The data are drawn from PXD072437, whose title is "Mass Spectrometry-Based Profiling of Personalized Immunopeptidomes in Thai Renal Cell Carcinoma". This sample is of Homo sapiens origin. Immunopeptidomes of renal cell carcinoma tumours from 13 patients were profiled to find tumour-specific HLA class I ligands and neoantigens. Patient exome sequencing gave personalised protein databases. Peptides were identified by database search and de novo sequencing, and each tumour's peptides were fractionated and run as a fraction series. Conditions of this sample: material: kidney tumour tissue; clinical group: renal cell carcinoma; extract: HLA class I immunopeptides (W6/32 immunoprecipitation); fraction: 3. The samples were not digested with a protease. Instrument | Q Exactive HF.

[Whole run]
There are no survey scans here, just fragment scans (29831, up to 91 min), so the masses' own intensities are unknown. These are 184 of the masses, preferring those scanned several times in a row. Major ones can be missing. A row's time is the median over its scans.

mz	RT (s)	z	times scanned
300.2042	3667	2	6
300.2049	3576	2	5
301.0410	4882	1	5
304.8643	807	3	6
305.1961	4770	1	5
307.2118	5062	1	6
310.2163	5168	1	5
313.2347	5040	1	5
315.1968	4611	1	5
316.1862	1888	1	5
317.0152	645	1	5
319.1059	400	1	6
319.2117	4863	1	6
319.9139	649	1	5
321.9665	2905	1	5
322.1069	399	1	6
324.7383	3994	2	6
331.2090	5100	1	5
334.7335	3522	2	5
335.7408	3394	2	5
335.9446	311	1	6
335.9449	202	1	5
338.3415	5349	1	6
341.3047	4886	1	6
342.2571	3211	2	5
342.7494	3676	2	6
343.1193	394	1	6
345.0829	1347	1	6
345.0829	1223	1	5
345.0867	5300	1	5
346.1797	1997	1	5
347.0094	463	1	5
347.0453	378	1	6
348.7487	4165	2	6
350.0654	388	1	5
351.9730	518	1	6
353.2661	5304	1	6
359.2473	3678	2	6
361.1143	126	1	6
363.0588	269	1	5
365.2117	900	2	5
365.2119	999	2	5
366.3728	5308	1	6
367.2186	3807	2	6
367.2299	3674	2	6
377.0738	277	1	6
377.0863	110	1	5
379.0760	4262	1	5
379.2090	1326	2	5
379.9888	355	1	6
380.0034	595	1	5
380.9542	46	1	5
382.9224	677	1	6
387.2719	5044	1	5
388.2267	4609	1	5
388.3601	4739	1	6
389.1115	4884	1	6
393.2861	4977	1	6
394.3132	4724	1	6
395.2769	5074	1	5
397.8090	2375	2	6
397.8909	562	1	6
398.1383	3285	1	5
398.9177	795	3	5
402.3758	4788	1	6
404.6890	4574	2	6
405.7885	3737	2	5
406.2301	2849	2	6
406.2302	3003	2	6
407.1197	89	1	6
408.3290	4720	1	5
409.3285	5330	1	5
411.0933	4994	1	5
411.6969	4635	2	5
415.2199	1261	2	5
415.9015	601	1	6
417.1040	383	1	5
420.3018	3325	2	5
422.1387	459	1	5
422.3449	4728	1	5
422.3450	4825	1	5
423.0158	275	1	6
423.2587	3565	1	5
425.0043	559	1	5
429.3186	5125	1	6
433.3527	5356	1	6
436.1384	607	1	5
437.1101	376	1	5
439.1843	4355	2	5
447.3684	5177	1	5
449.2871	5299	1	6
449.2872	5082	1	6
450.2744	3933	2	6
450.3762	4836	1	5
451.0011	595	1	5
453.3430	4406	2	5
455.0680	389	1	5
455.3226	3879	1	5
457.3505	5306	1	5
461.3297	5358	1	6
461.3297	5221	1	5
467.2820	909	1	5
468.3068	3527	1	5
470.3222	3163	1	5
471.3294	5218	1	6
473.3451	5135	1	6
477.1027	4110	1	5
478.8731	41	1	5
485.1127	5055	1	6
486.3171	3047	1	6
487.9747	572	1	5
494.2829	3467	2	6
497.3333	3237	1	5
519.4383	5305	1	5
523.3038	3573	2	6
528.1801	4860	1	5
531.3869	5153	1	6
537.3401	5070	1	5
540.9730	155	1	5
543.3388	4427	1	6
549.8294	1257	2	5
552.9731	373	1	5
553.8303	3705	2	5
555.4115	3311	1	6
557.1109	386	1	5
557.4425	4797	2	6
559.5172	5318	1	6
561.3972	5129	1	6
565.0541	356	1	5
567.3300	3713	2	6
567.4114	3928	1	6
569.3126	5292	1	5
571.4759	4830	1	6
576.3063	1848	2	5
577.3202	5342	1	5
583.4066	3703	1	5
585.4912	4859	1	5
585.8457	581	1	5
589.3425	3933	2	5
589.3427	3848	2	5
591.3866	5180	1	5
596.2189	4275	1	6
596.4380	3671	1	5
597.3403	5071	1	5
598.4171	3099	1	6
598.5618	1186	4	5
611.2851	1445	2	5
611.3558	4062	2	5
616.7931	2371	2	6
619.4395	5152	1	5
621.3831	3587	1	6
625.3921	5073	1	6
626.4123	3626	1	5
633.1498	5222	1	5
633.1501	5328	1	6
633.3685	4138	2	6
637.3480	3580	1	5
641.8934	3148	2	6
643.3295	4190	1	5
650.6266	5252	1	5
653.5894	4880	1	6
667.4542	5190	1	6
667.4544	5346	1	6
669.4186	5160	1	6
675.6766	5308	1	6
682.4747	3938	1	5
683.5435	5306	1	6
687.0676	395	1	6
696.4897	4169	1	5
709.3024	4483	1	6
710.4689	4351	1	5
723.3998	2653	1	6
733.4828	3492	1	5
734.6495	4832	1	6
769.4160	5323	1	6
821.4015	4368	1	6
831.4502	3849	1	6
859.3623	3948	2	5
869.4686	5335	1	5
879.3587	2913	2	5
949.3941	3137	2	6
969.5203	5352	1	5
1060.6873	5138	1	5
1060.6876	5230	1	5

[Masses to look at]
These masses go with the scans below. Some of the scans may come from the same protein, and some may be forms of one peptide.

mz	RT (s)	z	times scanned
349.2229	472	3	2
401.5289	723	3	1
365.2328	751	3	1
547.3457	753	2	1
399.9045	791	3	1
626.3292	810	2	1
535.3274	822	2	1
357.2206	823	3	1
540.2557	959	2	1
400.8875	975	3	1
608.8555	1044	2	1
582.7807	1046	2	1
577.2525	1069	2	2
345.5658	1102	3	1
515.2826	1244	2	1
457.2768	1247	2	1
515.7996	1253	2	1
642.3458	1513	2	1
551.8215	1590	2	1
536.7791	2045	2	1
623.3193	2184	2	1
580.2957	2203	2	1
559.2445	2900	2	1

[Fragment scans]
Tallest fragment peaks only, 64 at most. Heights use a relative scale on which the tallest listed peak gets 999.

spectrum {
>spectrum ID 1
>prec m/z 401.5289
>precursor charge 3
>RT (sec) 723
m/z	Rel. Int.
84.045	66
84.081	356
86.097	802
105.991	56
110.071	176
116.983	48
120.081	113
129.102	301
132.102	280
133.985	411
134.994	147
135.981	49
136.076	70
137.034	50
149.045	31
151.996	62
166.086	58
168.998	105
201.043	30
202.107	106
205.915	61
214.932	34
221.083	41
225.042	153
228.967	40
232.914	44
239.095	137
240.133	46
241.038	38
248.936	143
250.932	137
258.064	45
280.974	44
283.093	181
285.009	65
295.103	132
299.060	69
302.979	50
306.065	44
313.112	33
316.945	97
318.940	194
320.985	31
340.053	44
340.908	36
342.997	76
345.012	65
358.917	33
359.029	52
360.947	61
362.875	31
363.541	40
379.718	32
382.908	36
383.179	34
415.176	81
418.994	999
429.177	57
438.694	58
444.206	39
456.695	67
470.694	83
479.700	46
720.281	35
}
Candidates: {"KEADEM(+15.99)HTLL": "very strong, 99%"}
Source protein: Kinectin (KTN1, Q86UP2)
Annotated peaks: imm(L/I) 86.097, imm(K-17) 84.081, y1 132.102, imm(H) 110.071, b8-18^2 470.694, imm(E-18) 84.045, b7^2 429.177, b8^2 479.700, b2-18 240.133, b4 444.206, b6 720.281

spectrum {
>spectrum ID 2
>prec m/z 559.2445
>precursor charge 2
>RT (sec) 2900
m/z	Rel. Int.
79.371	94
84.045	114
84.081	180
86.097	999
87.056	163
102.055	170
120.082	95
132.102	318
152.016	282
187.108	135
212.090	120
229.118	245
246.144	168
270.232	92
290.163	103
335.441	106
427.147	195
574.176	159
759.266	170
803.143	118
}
Candidates: {"(-17.03)-QEEGM(+15.99)NAINL": "very strong, 99%"}
Source protein: Alpha-parvin (PARVA, Q9NVD7)
Annotated peaks: imm(L/I) 86.097, y1 132.102, y2-17 229.118, b4 427.147, b7 759.266, imm(E) 102.055, y2 246.144, imm(N) 87.056, b5 574.176, a1 84.045

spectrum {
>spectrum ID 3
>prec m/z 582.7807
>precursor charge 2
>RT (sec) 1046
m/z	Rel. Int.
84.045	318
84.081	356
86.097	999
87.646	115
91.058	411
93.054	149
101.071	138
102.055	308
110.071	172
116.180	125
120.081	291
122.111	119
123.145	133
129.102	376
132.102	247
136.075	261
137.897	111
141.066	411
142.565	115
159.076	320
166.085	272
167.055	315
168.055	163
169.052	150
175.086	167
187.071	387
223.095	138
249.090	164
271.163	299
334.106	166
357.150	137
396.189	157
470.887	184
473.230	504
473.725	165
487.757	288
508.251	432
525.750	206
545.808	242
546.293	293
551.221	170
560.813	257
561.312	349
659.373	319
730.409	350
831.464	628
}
Candidates: {"GEM(+15.99)TALREEL": "very strong, 99%"}
Source protein: Cytoplasmic dynein 1 heavy chain 1 (DYNC1H1, Q14204)
Annotated peaks: imm(L/I) 86.097, y7 831.464, b2 187.071, y6 730.409, a2 159.076, y5 659.373, imm(E-18) 84.045, imm(E) 102.055, y4 546.293, y1 132.102, b3 334.106

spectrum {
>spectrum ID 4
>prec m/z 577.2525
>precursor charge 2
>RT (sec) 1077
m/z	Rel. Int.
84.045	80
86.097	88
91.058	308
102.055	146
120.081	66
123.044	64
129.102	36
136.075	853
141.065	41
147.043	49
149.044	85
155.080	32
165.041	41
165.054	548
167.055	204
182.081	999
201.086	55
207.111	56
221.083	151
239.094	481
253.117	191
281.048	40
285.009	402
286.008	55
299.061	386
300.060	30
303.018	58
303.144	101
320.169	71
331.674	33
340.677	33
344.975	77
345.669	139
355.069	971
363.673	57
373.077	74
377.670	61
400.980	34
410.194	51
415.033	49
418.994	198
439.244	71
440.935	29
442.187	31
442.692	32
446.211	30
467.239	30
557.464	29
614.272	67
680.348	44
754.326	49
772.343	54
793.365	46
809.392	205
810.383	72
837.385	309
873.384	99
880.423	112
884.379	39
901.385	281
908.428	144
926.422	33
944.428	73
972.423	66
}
Candidates: {"YRFM(+15.99)GTEAY": "very strong, 99%"}
Source protein: Amino acid transporter heavy chain SLC3A1 (SLC3A1, Q07837)
Annotated peaks: y1 182.081, imm(Y) 136.075, b7-64 837.385, b7 901.385, y2 253.117, imm(E) 102.055, b8-64 908.428, b2-17 303.144, a7 873.384, imm(E-18) 84.045, a8 944.428, a3 439.244, b2 320.169, b4 614.272, imm(F) 120.081, b8 972.423, b6-18^2 377.670, b6 772.343, b6-18 754.326, b7-18^2 M+1 442.692, b7-18^2 442.187, b3 467.239

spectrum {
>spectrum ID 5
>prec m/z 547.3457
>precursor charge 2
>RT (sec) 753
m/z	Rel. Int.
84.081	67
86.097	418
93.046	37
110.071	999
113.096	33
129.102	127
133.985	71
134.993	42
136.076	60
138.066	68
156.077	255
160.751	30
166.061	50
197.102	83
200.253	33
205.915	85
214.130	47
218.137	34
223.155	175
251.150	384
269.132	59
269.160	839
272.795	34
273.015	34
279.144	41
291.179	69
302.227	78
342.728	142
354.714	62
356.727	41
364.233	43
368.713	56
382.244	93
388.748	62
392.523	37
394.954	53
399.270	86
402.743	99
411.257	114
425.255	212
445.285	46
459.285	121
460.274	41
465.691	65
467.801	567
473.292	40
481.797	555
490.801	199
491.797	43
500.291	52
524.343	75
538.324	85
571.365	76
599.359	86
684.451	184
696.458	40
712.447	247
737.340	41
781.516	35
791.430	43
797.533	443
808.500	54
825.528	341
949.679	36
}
Candidates: {"GRGTKVILHL": "very strong, 99%"}
Source protein: Heat shock protein HSP 90-alpha (HSP90AA1, P07900) (or a close relative)
Annotated peaks: imm(H) 110.071, y2 269.160, b9^2 481.797, a8 797.533, imm(L/I) 86.097, y2-18 251.150, b8 825.528, b7 712.447, a7 684.451, y3 382.244, b6 599.359, b2-17 197.102, a6 571.365, b6-18^2 291.179, imm(K-17) 84.081, b8-17 808.500, b5 500.291, b2 214.130, y3-18 364.233, b7^2 356.727

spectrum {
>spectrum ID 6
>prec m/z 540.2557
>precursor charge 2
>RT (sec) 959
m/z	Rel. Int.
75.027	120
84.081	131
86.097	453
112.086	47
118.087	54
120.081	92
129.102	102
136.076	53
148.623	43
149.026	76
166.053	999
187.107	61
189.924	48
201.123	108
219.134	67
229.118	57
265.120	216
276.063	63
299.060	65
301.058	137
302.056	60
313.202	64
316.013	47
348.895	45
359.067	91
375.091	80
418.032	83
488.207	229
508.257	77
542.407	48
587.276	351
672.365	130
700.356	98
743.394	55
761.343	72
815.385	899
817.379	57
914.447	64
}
Candidates: {"RESDVIDVM(+15.99)": "very strong, 99%"}
Source protein: Sorbin and SH3 domain-containing protein 2 (SORBS2, O94875)
Annotated peaks: y1 166.053, b7 815.385, imm(L/I) 86.097, b5 587.276, b4 488.207, y2 265.120, a6 672.365, y2-64 201.123, b6 700.356, prec-64^2 508.257, b8 914.447, int ID 229.118, imm(R-17) 112.086

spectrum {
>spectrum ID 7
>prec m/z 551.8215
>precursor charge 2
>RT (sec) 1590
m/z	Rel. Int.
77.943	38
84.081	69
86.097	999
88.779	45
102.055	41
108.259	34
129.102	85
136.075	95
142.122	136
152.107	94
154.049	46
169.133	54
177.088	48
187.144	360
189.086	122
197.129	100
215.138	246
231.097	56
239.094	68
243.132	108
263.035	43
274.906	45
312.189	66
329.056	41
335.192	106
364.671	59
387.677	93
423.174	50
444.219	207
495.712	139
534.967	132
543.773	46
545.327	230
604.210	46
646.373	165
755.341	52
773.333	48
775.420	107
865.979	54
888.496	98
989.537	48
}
Candidates: {"LTLETPLTSK": "very strong, 99%"}
Source protein: G-prodeshotein coupled receptor 4 (GPR4, P46093)
Annotated peaks: imm(L/I) 86.097, a2 187.144, b2 215.138, y5 545.327, y6 646.373, int TS 189.086, int LE 243.132, y7 775.420, y3 335.192, b2-18 197.129, y8 888.496, y1-18 129.102, imm(K-17) 84.081, int TPL 312.189, int ET 231.097, y9 989.537, imm(E) 102.055

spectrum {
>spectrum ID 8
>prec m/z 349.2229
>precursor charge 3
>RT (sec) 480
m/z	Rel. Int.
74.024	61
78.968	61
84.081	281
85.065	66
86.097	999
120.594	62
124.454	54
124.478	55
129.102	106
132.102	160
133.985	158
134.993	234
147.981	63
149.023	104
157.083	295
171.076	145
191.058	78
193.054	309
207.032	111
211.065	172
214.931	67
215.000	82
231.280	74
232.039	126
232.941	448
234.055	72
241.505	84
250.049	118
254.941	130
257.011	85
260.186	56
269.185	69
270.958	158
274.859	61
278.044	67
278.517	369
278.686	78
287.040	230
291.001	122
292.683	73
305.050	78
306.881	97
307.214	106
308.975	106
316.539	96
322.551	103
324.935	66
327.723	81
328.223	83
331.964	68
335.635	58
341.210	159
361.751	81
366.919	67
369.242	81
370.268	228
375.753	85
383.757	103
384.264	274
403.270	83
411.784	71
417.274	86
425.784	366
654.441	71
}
Candidates: {"KRLKGALM(+15.99)L": "strong, 85%"}
Source protein: Apoptotic chromatin condensation inducer in the nucleus (ACIN1, Q9UKV3)
Annotated peaks: imm(L/I) 86.097, imm(K-17) 84.081, b7^2 384.264, y1 132.102, b7-17^2 375.753, y3-64 328.223, b6^2 327.723, b6 654.441

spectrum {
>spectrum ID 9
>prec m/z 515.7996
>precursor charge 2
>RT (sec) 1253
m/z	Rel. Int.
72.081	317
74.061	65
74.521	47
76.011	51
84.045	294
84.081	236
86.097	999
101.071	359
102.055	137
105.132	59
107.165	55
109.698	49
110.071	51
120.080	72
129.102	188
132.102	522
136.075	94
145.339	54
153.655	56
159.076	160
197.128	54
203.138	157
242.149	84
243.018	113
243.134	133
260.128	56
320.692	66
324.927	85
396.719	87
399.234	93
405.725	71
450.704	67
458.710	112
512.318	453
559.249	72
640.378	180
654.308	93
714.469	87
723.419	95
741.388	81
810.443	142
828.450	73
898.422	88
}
Candidates: {"RELIQTSAL": "very strong, 98%"}
Source protein: Endophilin-B1 (SH3GLB1, Q9Y371)
Annotated peaks: imm(L/I) 86.097, y1 132.102, b4 512.318, imm(Q) 101.071, imm(E-18) 84.045, b5 640.378, int SA 159.076, y2 203.138, b7-18 810.443, imm(E) 102.055, int EL 243.134, b6-18 723.419, b3 399.234, int IQ 242.149, b7 828.450, b7-18^2 405.725, b5^2 320.692, imm(T) 74.061

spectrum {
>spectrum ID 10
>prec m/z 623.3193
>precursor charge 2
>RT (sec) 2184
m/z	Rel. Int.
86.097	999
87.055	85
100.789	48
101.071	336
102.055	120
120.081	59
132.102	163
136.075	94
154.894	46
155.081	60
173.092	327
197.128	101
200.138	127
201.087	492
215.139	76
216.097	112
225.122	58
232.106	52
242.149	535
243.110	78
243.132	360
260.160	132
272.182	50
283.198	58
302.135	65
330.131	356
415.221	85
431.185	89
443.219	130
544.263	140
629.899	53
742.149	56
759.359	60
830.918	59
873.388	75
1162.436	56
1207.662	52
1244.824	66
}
Candidates: {"AEELTSQNIQL": "very strong, 99%"}
Source protein: Cyclic AMP-dependent transcription factor ATF-7 (ATF7, P17544)
Annotated peaks: imm(L/I) 86.097, y2-18 242.149, b2 201.087, y2-17 243.132, b3 330.131, imm(Q) 101.071, a2 173.092, y1 132.102, b5 544.263, y2 260.160, b4 443.219, imm(E) 102.055, int SQ 216.097, int LT-18 197.128, imm(N) 87.055, a4 415.221, int QN 243.110, int LT 215.139, b8 873.388, a3 302.135, b7 759.359

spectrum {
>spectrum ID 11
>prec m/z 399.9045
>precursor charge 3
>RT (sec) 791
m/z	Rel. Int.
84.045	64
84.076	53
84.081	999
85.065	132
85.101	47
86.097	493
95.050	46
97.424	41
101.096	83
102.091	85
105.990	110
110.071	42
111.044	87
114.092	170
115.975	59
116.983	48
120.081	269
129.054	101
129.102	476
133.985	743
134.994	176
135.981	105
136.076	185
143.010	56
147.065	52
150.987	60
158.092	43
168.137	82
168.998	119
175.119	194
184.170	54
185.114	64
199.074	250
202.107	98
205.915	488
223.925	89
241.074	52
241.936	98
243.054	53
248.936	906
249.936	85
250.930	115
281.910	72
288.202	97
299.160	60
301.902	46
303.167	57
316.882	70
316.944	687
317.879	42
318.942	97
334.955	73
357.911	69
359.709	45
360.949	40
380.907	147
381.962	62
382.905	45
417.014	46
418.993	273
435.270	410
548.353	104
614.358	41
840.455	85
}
Candidates: {"KTKEYIFLR": "very strong, 99%"}
Source protein: Probable helicase with zinc finger domain (HELZ, P42694)
Annotated peaks: imm(K-17) 84.081, imm(L/I) 86.097, y3 435.270, imm(F) 120.081, y1 175.119, imm(Y) 136.076, y4 548.353, y2 288.202, y6 840.455, imm(E-18) 84.045, y1-17 158.092

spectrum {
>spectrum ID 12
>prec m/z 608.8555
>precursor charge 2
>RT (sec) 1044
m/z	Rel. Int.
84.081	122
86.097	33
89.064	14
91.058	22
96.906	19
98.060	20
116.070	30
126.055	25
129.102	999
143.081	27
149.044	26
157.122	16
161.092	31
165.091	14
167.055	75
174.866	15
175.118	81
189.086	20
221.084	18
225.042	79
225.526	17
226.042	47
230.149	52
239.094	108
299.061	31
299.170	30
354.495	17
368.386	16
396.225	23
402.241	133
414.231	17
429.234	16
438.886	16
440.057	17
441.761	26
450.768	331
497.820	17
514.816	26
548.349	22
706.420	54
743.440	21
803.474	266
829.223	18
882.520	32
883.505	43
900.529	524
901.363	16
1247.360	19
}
Candidates: {"STKPPGTFLLR": "very strong, 99%"}
Source protein: Signal transducer and activator of transcription 3 (STAT3, P40763)
Annotated peaks: y8 900.529, y8^2 450.768, y7 803.474, y7^2 402.241, imm(K-17) 84.081, y1 175.118, y6 706.420, int TK 230.149, y8-17 883.505, imm(L/I) 86.097, y8-18 882.520, a2 161.092, b3-18 299.170, y9^2 514.816, y8-18^2 441.761, b4-18 396.225, y4 548.349, b2 189.086, b4 414.231

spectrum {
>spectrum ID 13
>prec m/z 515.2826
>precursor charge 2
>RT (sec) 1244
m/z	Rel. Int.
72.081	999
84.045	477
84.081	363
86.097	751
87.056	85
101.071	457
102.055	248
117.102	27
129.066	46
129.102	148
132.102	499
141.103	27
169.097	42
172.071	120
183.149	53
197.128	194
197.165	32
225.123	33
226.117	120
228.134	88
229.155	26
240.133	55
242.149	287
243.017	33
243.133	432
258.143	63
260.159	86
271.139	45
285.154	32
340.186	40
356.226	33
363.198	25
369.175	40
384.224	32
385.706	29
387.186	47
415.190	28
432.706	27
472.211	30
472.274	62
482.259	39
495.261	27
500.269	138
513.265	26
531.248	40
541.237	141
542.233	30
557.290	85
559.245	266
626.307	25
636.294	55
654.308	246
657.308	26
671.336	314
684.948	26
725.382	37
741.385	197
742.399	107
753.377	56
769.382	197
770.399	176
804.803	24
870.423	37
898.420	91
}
Candidates: {"KEEIGNVQL": "very strong, 99%"}
Source protein: Kinectin (KTN1, Q86UP2)
Annotated peaks: imm(V) 72.081, imm(L/I) 86.097, y1 132.102, imm(E-18) 84.045, imm(Q) 101.071, y2-17 243.133, imm(K-17) 84.081, b6 671.336, y2-18 242.149, imm(E) 102.055, b6-17 654.308, b7 770.399, b4 500.269, int GN 172.071, int VQ 228.134, y2 260.159, imm(N) 87.056, b5 557.290, b2 258.143, a4 472.274, b7-17 753.377, b2-18 240.133, b3 387.186, int GNV 271.139, b3-18 369.175, b4-18 482.259, int IGNV 384.224, int IGN 285.154, b7^2 385.706, y5-17 513.265

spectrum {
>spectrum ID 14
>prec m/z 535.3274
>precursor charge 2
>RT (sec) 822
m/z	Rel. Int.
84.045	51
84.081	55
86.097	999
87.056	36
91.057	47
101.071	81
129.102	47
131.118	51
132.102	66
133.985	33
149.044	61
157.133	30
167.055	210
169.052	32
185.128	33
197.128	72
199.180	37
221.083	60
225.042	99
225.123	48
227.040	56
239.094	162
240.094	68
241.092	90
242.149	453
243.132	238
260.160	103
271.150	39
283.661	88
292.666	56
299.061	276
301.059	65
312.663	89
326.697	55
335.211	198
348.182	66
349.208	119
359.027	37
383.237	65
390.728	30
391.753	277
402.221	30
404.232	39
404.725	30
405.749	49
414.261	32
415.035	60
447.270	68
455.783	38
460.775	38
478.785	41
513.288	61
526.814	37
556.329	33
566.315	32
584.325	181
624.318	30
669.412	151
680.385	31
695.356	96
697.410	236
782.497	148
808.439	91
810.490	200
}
Candidates: {"NRNKAILQL": "very strong, 99%"}
Source protein: Zinc finger protein 638 (ZNF638, Q14966)
Annotated peaks: imm(L/I) 86.097, y2-18 242.149, y2-17 243.132, b6 697.410, b7 810.490, b5 584.325, a6 669.412, a7 782.497, b6^2 349.208, y2 260.160, b5-18^2 283.661, imm(Q) 101.071, y1 132.102, b4 513.288, b5^2 292.666, imm(K-17) 84.081, imm(Q-17) 84.045, b7^2 405.749, b2 271.150, b8-18^2 460.775, prec-17^2 526.814, a1 87.056, a5 556.329, b5-18 566.315, b6-17 680.385

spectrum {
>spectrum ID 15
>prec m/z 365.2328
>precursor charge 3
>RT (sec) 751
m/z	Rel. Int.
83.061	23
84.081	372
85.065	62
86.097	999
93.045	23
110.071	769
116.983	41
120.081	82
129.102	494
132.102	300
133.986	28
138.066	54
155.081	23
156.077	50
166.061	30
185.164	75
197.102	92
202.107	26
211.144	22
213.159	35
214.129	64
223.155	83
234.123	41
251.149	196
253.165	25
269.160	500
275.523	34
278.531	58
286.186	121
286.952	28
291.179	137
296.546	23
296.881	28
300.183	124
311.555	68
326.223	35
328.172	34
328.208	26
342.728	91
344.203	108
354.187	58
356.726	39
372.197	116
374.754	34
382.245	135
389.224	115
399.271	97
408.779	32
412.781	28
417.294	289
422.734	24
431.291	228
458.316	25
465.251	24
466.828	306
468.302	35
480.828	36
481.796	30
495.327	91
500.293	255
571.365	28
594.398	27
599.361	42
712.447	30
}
Same neutral mass as scan 5, at another charge and at about the same time. The peaks in common include scan 5's b2, b5, b6, b7, b7^2, b9^2, y2 and y3.
Candidates: {"GRGTKVILHL": "very strong, 99%"}
Source protein: Heat shock protein HSP 90-alpha (HSP90AA1, P07900) (or a close relative)
Annotated peaks: imm(L/I) 86.097, imm(H) 110.071, y2 269.160, imm(K-17) 84.081, y1 132.102, b5 500.293, y2-18 251.149, b6-18^2 291.179, y3 382.245, b6^2 300.183, b4 372.197, a4 344.203, b2-17 197.102, y4 495.327, int VI-28 185.164, b2 214.129, b4-18 354.187, b6 599.361, b7^2 356.726, int VI 213.159, b9^2 481.796, b7 712.447, a6 571.365, y5 594.398

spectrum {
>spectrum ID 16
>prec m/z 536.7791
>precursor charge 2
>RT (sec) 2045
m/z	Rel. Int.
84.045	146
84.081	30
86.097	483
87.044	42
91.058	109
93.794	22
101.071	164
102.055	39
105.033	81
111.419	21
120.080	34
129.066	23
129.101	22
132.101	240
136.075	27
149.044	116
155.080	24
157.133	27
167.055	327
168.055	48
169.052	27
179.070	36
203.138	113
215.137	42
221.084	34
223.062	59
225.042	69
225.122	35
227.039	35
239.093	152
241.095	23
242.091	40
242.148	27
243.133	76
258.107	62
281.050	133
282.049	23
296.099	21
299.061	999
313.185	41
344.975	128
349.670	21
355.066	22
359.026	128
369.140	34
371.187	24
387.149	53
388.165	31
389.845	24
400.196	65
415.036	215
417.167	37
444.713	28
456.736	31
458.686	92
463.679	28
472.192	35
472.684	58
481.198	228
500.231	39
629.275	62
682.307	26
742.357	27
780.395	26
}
Candidates: {"LEQEELQAL": "strong, 95%"}
Source protein: Cell cycle progression protein 1 (CCPG1, Q9ULG6)
Annotated peaks: imm(L/I) 86.097, y1 132.101, imm(Q) 101.071, imm(E-18) 84.045, y2 203.138, b2 243.133, b5 629.275, int EQE 387.149, a2 215.137, y3-18 313.185, b4 500.231, imm(E) 102.055, b2-18 225.122, int EQE-18 369.140, b6 742.357, b3 371.187

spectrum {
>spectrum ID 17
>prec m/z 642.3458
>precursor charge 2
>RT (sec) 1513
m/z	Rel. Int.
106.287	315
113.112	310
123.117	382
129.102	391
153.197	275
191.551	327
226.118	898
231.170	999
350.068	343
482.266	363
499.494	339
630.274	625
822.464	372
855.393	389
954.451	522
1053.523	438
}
Candidates: {"KEDEQPQVVVL": "strong, 90%"}
Source protein: Uncharacterized protein KIAA1143 (KIAA1143, Q96AT1)
Annotated peaks: y2 231.170, int QP 226.118, b5 630.274, b8 954.451, b9 1053.523, b7 855.393

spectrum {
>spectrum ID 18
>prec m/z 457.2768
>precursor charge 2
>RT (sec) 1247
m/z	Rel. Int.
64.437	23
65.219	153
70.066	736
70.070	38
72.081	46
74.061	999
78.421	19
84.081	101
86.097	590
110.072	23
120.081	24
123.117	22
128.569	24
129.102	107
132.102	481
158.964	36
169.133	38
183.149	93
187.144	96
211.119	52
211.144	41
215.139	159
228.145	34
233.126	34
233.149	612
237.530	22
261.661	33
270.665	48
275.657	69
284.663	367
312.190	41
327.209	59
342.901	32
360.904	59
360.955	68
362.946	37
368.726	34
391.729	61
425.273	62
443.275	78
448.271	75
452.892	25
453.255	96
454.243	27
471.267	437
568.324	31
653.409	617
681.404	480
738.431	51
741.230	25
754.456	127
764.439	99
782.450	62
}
Candidates: {"ARVGSPLTL": "very strong, 99%"}
Source protein: Plakophilin-4 (PKP4, Q99569)
Annotated peaks: imm(T) 74.061, imm(P) 70.066, a7 653.409, y2 233.149, imm(L/I) 86.097, y1 132.102, b7 681.404, b5 471.267, b6^2 284.663, y2-18 215.139, a8 754.456, b8-18 764.439, b5-18 453.255, int PL-28 183.149, a5 443.275, prec-18^2 448.271, b6-18^2 275.657, b8 782.450, y4-18 425.273, b8^2 391.729, b2-17 211.119, imm(V) 72.081, int PL 211.144, int PLT 312.190, b2 228.145, b6 568.324, b5-17 454.243

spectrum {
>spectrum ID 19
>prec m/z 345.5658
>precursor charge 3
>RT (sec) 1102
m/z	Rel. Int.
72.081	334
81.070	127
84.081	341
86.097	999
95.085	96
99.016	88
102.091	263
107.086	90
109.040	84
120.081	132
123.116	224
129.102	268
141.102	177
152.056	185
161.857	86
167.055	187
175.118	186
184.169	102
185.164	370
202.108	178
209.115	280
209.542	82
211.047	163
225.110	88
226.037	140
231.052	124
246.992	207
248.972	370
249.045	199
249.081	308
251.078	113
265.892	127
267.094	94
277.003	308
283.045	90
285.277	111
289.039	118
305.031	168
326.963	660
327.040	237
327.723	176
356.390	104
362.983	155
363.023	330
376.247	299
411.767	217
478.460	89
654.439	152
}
Candidates: {"LVAPPLLRR": "very strong, 99%"}
Source protein: Protein amnionless (AMN, Q9BXJ7)
Annotated peaks: imm(L/I) 86.097, a2 185.164, imm(V) 72.081, y6^2 376.247, y7^2 411.767, y1 175.118, y5^2 327.723, y5 654.439

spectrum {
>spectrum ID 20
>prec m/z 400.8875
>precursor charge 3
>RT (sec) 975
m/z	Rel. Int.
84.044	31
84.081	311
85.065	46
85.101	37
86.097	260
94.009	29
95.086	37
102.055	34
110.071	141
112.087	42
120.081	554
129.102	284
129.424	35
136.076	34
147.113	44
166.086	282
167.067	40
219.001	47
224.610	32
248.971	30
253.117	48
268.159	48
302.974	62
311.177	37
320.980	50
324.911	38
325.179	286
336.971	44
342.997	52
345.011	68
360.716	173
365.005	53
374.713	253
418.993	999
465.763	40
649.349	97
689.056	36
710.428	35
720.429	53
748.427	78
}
Candidates: {"HRIQNVVTSF": "very strong, 99%"}
Source protein: Laminin subunit beta-2 (LAMB2, P55268)
Annotated peaks: imm(F) 120.081, b5^2 325.179, y1 166.086, imm(L/I) 86.097, b6^2 374.713, imm(H) 110.071, b5 649.349, b6 748.427, y2 253.117, b4^2 268.159, imm(R-17) 112.087, b8-18^2 465.763, imm(Q-17) 84.044

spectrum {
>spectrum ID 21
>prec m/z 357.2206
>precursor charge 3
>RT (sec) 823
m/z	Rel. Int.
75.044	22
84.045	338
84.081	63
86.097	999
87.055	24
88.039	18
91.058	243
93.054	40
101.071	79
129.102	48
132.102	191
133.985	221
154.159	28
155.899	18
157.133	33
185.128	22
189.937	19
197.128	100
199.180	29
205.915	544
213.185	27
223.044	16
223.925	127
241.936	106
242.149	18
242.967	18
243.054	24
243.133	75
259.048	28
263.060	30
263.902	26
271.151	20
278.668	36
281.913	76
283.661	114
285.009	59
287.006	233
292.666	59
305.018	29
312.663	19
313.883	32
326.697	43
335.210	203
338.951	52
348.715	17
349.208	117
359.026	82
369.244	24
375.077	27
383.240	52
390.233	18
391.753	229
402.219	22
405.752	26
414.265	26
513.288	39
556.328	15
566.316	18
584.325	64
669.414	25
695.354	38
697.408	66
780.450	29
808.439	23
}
Same neutral mass as scan 14, at another charge and at about the same time. Recurring here: scan 14's b2, b4, b5, b5^2, b6, b6^2, b7^2 and y1.
Candidates: {"NRNKAILQL": "very strong, 99%"}
Source protein: Zinc finger protein 638 (ZNF638, Q14966)
Annotated peaks: imm(L/I) 86.097, imm(Q-17) 84.045, y1 132.102, b6^2 349.208, b5-18^2 283.661, imm(Q) 101.071, y2-17 243.133, b6 697.408, b5 584.325, imm(K-17) 84.081, b5^2 292.666, b4 513.288, b7^2 405.752, a6 669.414, a1 87.055, b2 271.151, y2-18 242.149, b5-18 566.316, a5 556.328

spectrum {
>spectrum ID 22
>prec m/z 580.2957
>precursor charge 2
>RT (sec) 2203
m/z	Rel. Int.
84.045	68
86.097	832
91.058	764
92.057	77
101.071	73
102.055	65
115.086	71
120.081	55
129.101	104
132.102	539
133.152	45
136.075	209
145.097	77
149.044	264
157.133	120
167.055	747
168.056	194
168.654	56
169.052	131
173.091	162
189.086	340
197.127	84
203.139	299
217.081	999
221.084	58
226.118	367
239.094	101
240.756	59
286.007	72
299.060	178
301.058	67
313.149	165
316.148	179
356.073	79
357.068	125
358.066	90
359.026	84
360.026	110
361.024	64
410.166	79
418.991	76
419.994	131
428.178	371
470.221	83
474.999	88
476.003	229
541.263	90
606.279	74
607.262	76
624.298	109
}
Candidates: {"SEVPQSDLTAL": "very strong, 98%"}
Source protein: Protein FAM13A (FAM13A, O94988)
Annotated peaks: b2 217.081, imm(L/I) 86.097, y1 132.102, int PQSD 428.178, a2 189.086, y2 203.139, b3 316.148, int PQS 313.149, b5 541.263, imm(Q) 101.071, imm(E-18) 84.045, imm(E) 102.055

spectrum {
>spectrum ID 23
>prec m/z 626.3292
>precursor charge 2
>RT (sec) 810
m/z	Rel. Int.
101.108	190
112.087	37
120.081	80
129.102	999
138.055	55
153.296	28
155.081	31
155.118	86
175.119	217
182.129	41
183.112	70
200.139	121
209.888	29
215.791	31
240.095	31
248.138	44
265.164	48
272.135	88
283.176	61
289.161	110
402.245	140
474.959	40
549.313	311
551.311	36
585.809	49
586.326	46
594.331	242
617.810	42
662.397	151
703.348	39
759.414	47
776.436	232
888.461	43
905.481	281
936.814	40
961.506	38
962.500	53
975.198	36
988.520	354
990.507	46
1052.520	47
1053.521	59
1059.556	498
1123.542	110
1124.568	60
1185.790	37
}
Candidates: {"KAM(+15.99)ENLFINR": "very strong, 99%"}
Source protein: Polyunsaturated fatty acid 5-lipoxygenase (ALOX5, P09917)
Annotated peaks: y9-64 1059.556, y8-64 988.520, y4 549.313, y7 905.481, prec-64^2 594.331, y6 776.436, y1 175.119, a1 101.108, y5 662.397, y3 402.245, b2 200.139, y2 289.161, y2-17 272.135, imm(F) 120.081, b2-17 183.112, b3-64 283.176, y8 M+1 1053.521, y6-17 759.414, y8 1052.520, y7-17 888.461, prec-17^2 617.810, b2-18 182.129, b6 703.348, imm(R-17) 112.087

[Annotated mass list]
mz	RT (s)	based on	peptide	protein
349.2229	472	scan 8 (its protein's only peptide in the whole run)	KRLKGALM(+15.99)L	ACIN1 (rests on one peptide)
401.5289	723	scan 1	KEADEM(+15.99)HTLL	KTN1
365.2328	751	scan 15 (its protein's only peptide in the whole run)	GRGTKVILHL	HSP90AA1 (or a close relative) (rests on one peptide)
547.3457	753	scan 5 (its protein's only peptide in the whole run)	GRGTKVILHL	HSP90AA1 (or a close relative) (rests on one peptide)
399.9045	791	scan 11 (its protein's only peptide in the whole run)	KTKEYIFLR	HELZ (rests on one peptide)
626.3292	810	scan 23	KAM(+15.99)ENLFINR	ALOX5
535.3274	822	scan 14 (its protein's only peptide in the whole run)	NRNKAILQL	ZNF638 (rests on one peptide)
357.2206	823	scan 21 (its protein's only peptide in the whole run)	NRNKAILQL	ZNF638 (rests on one peptide)
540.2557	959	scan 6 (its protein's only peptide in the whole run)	RESDVIDVM(+15.99)	SORBS2 (rests on one peptide)
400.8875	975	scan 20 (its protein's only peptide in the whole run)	HRIQNVVTSF	LAMB2 (rests on one peptide)
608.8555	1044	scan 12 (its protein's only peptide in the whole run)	STKPPGTFLLR	STAT3 (rests on one peptide)
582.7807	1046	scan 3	GEM(+15.99)TALREEL	DYNC1H1
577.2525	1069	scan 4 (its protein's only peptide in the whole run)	YRFM(+15.99)GTEAY	SLC3A1 (rests on one peptide)
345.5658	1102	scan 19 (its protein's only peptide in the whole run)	LVAPPLLRR	AMN (rests on one peptide)
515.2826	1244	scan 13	KEEIGNVQL	KTN1
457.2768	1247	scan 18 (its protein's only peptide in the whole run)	ARVGSPLTL	PKP4 (rests on one peptide)
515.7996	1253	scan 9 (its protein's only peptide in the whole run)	RELIQTSAL	SH3GLB1 (rests on one peptide)
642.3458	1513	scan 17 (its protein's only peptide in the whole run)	KEDEQPQVVVL	KIAA1143 (rests on one peptide)
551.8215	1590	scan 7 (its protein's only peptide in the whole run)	LTLETPLTSK	GPR4 (rests on one peptide)
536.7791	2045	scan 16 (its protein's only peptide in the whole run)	LEQEELQAL	CCPG1 (rests on one peptide)
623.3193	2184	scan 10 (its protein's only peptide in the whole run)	AEELTSQNIQL	ATF7 (rests on one peptide)
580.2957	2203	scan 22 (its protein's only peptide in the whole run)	SEVPQSDLTAL	FAM13A (rests on one peptide)
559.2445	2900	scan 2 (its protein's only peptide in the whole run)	(-17.03)-QEEGM(+15.99)NAINL	PARVA (rests on one peptide)

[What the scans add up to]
- Scans 1 and 13: 2 peptides of Kinectin (KTN1, Q86UP2). These scans cover residues 842-850 and 1123-1132 of its 1357 residues.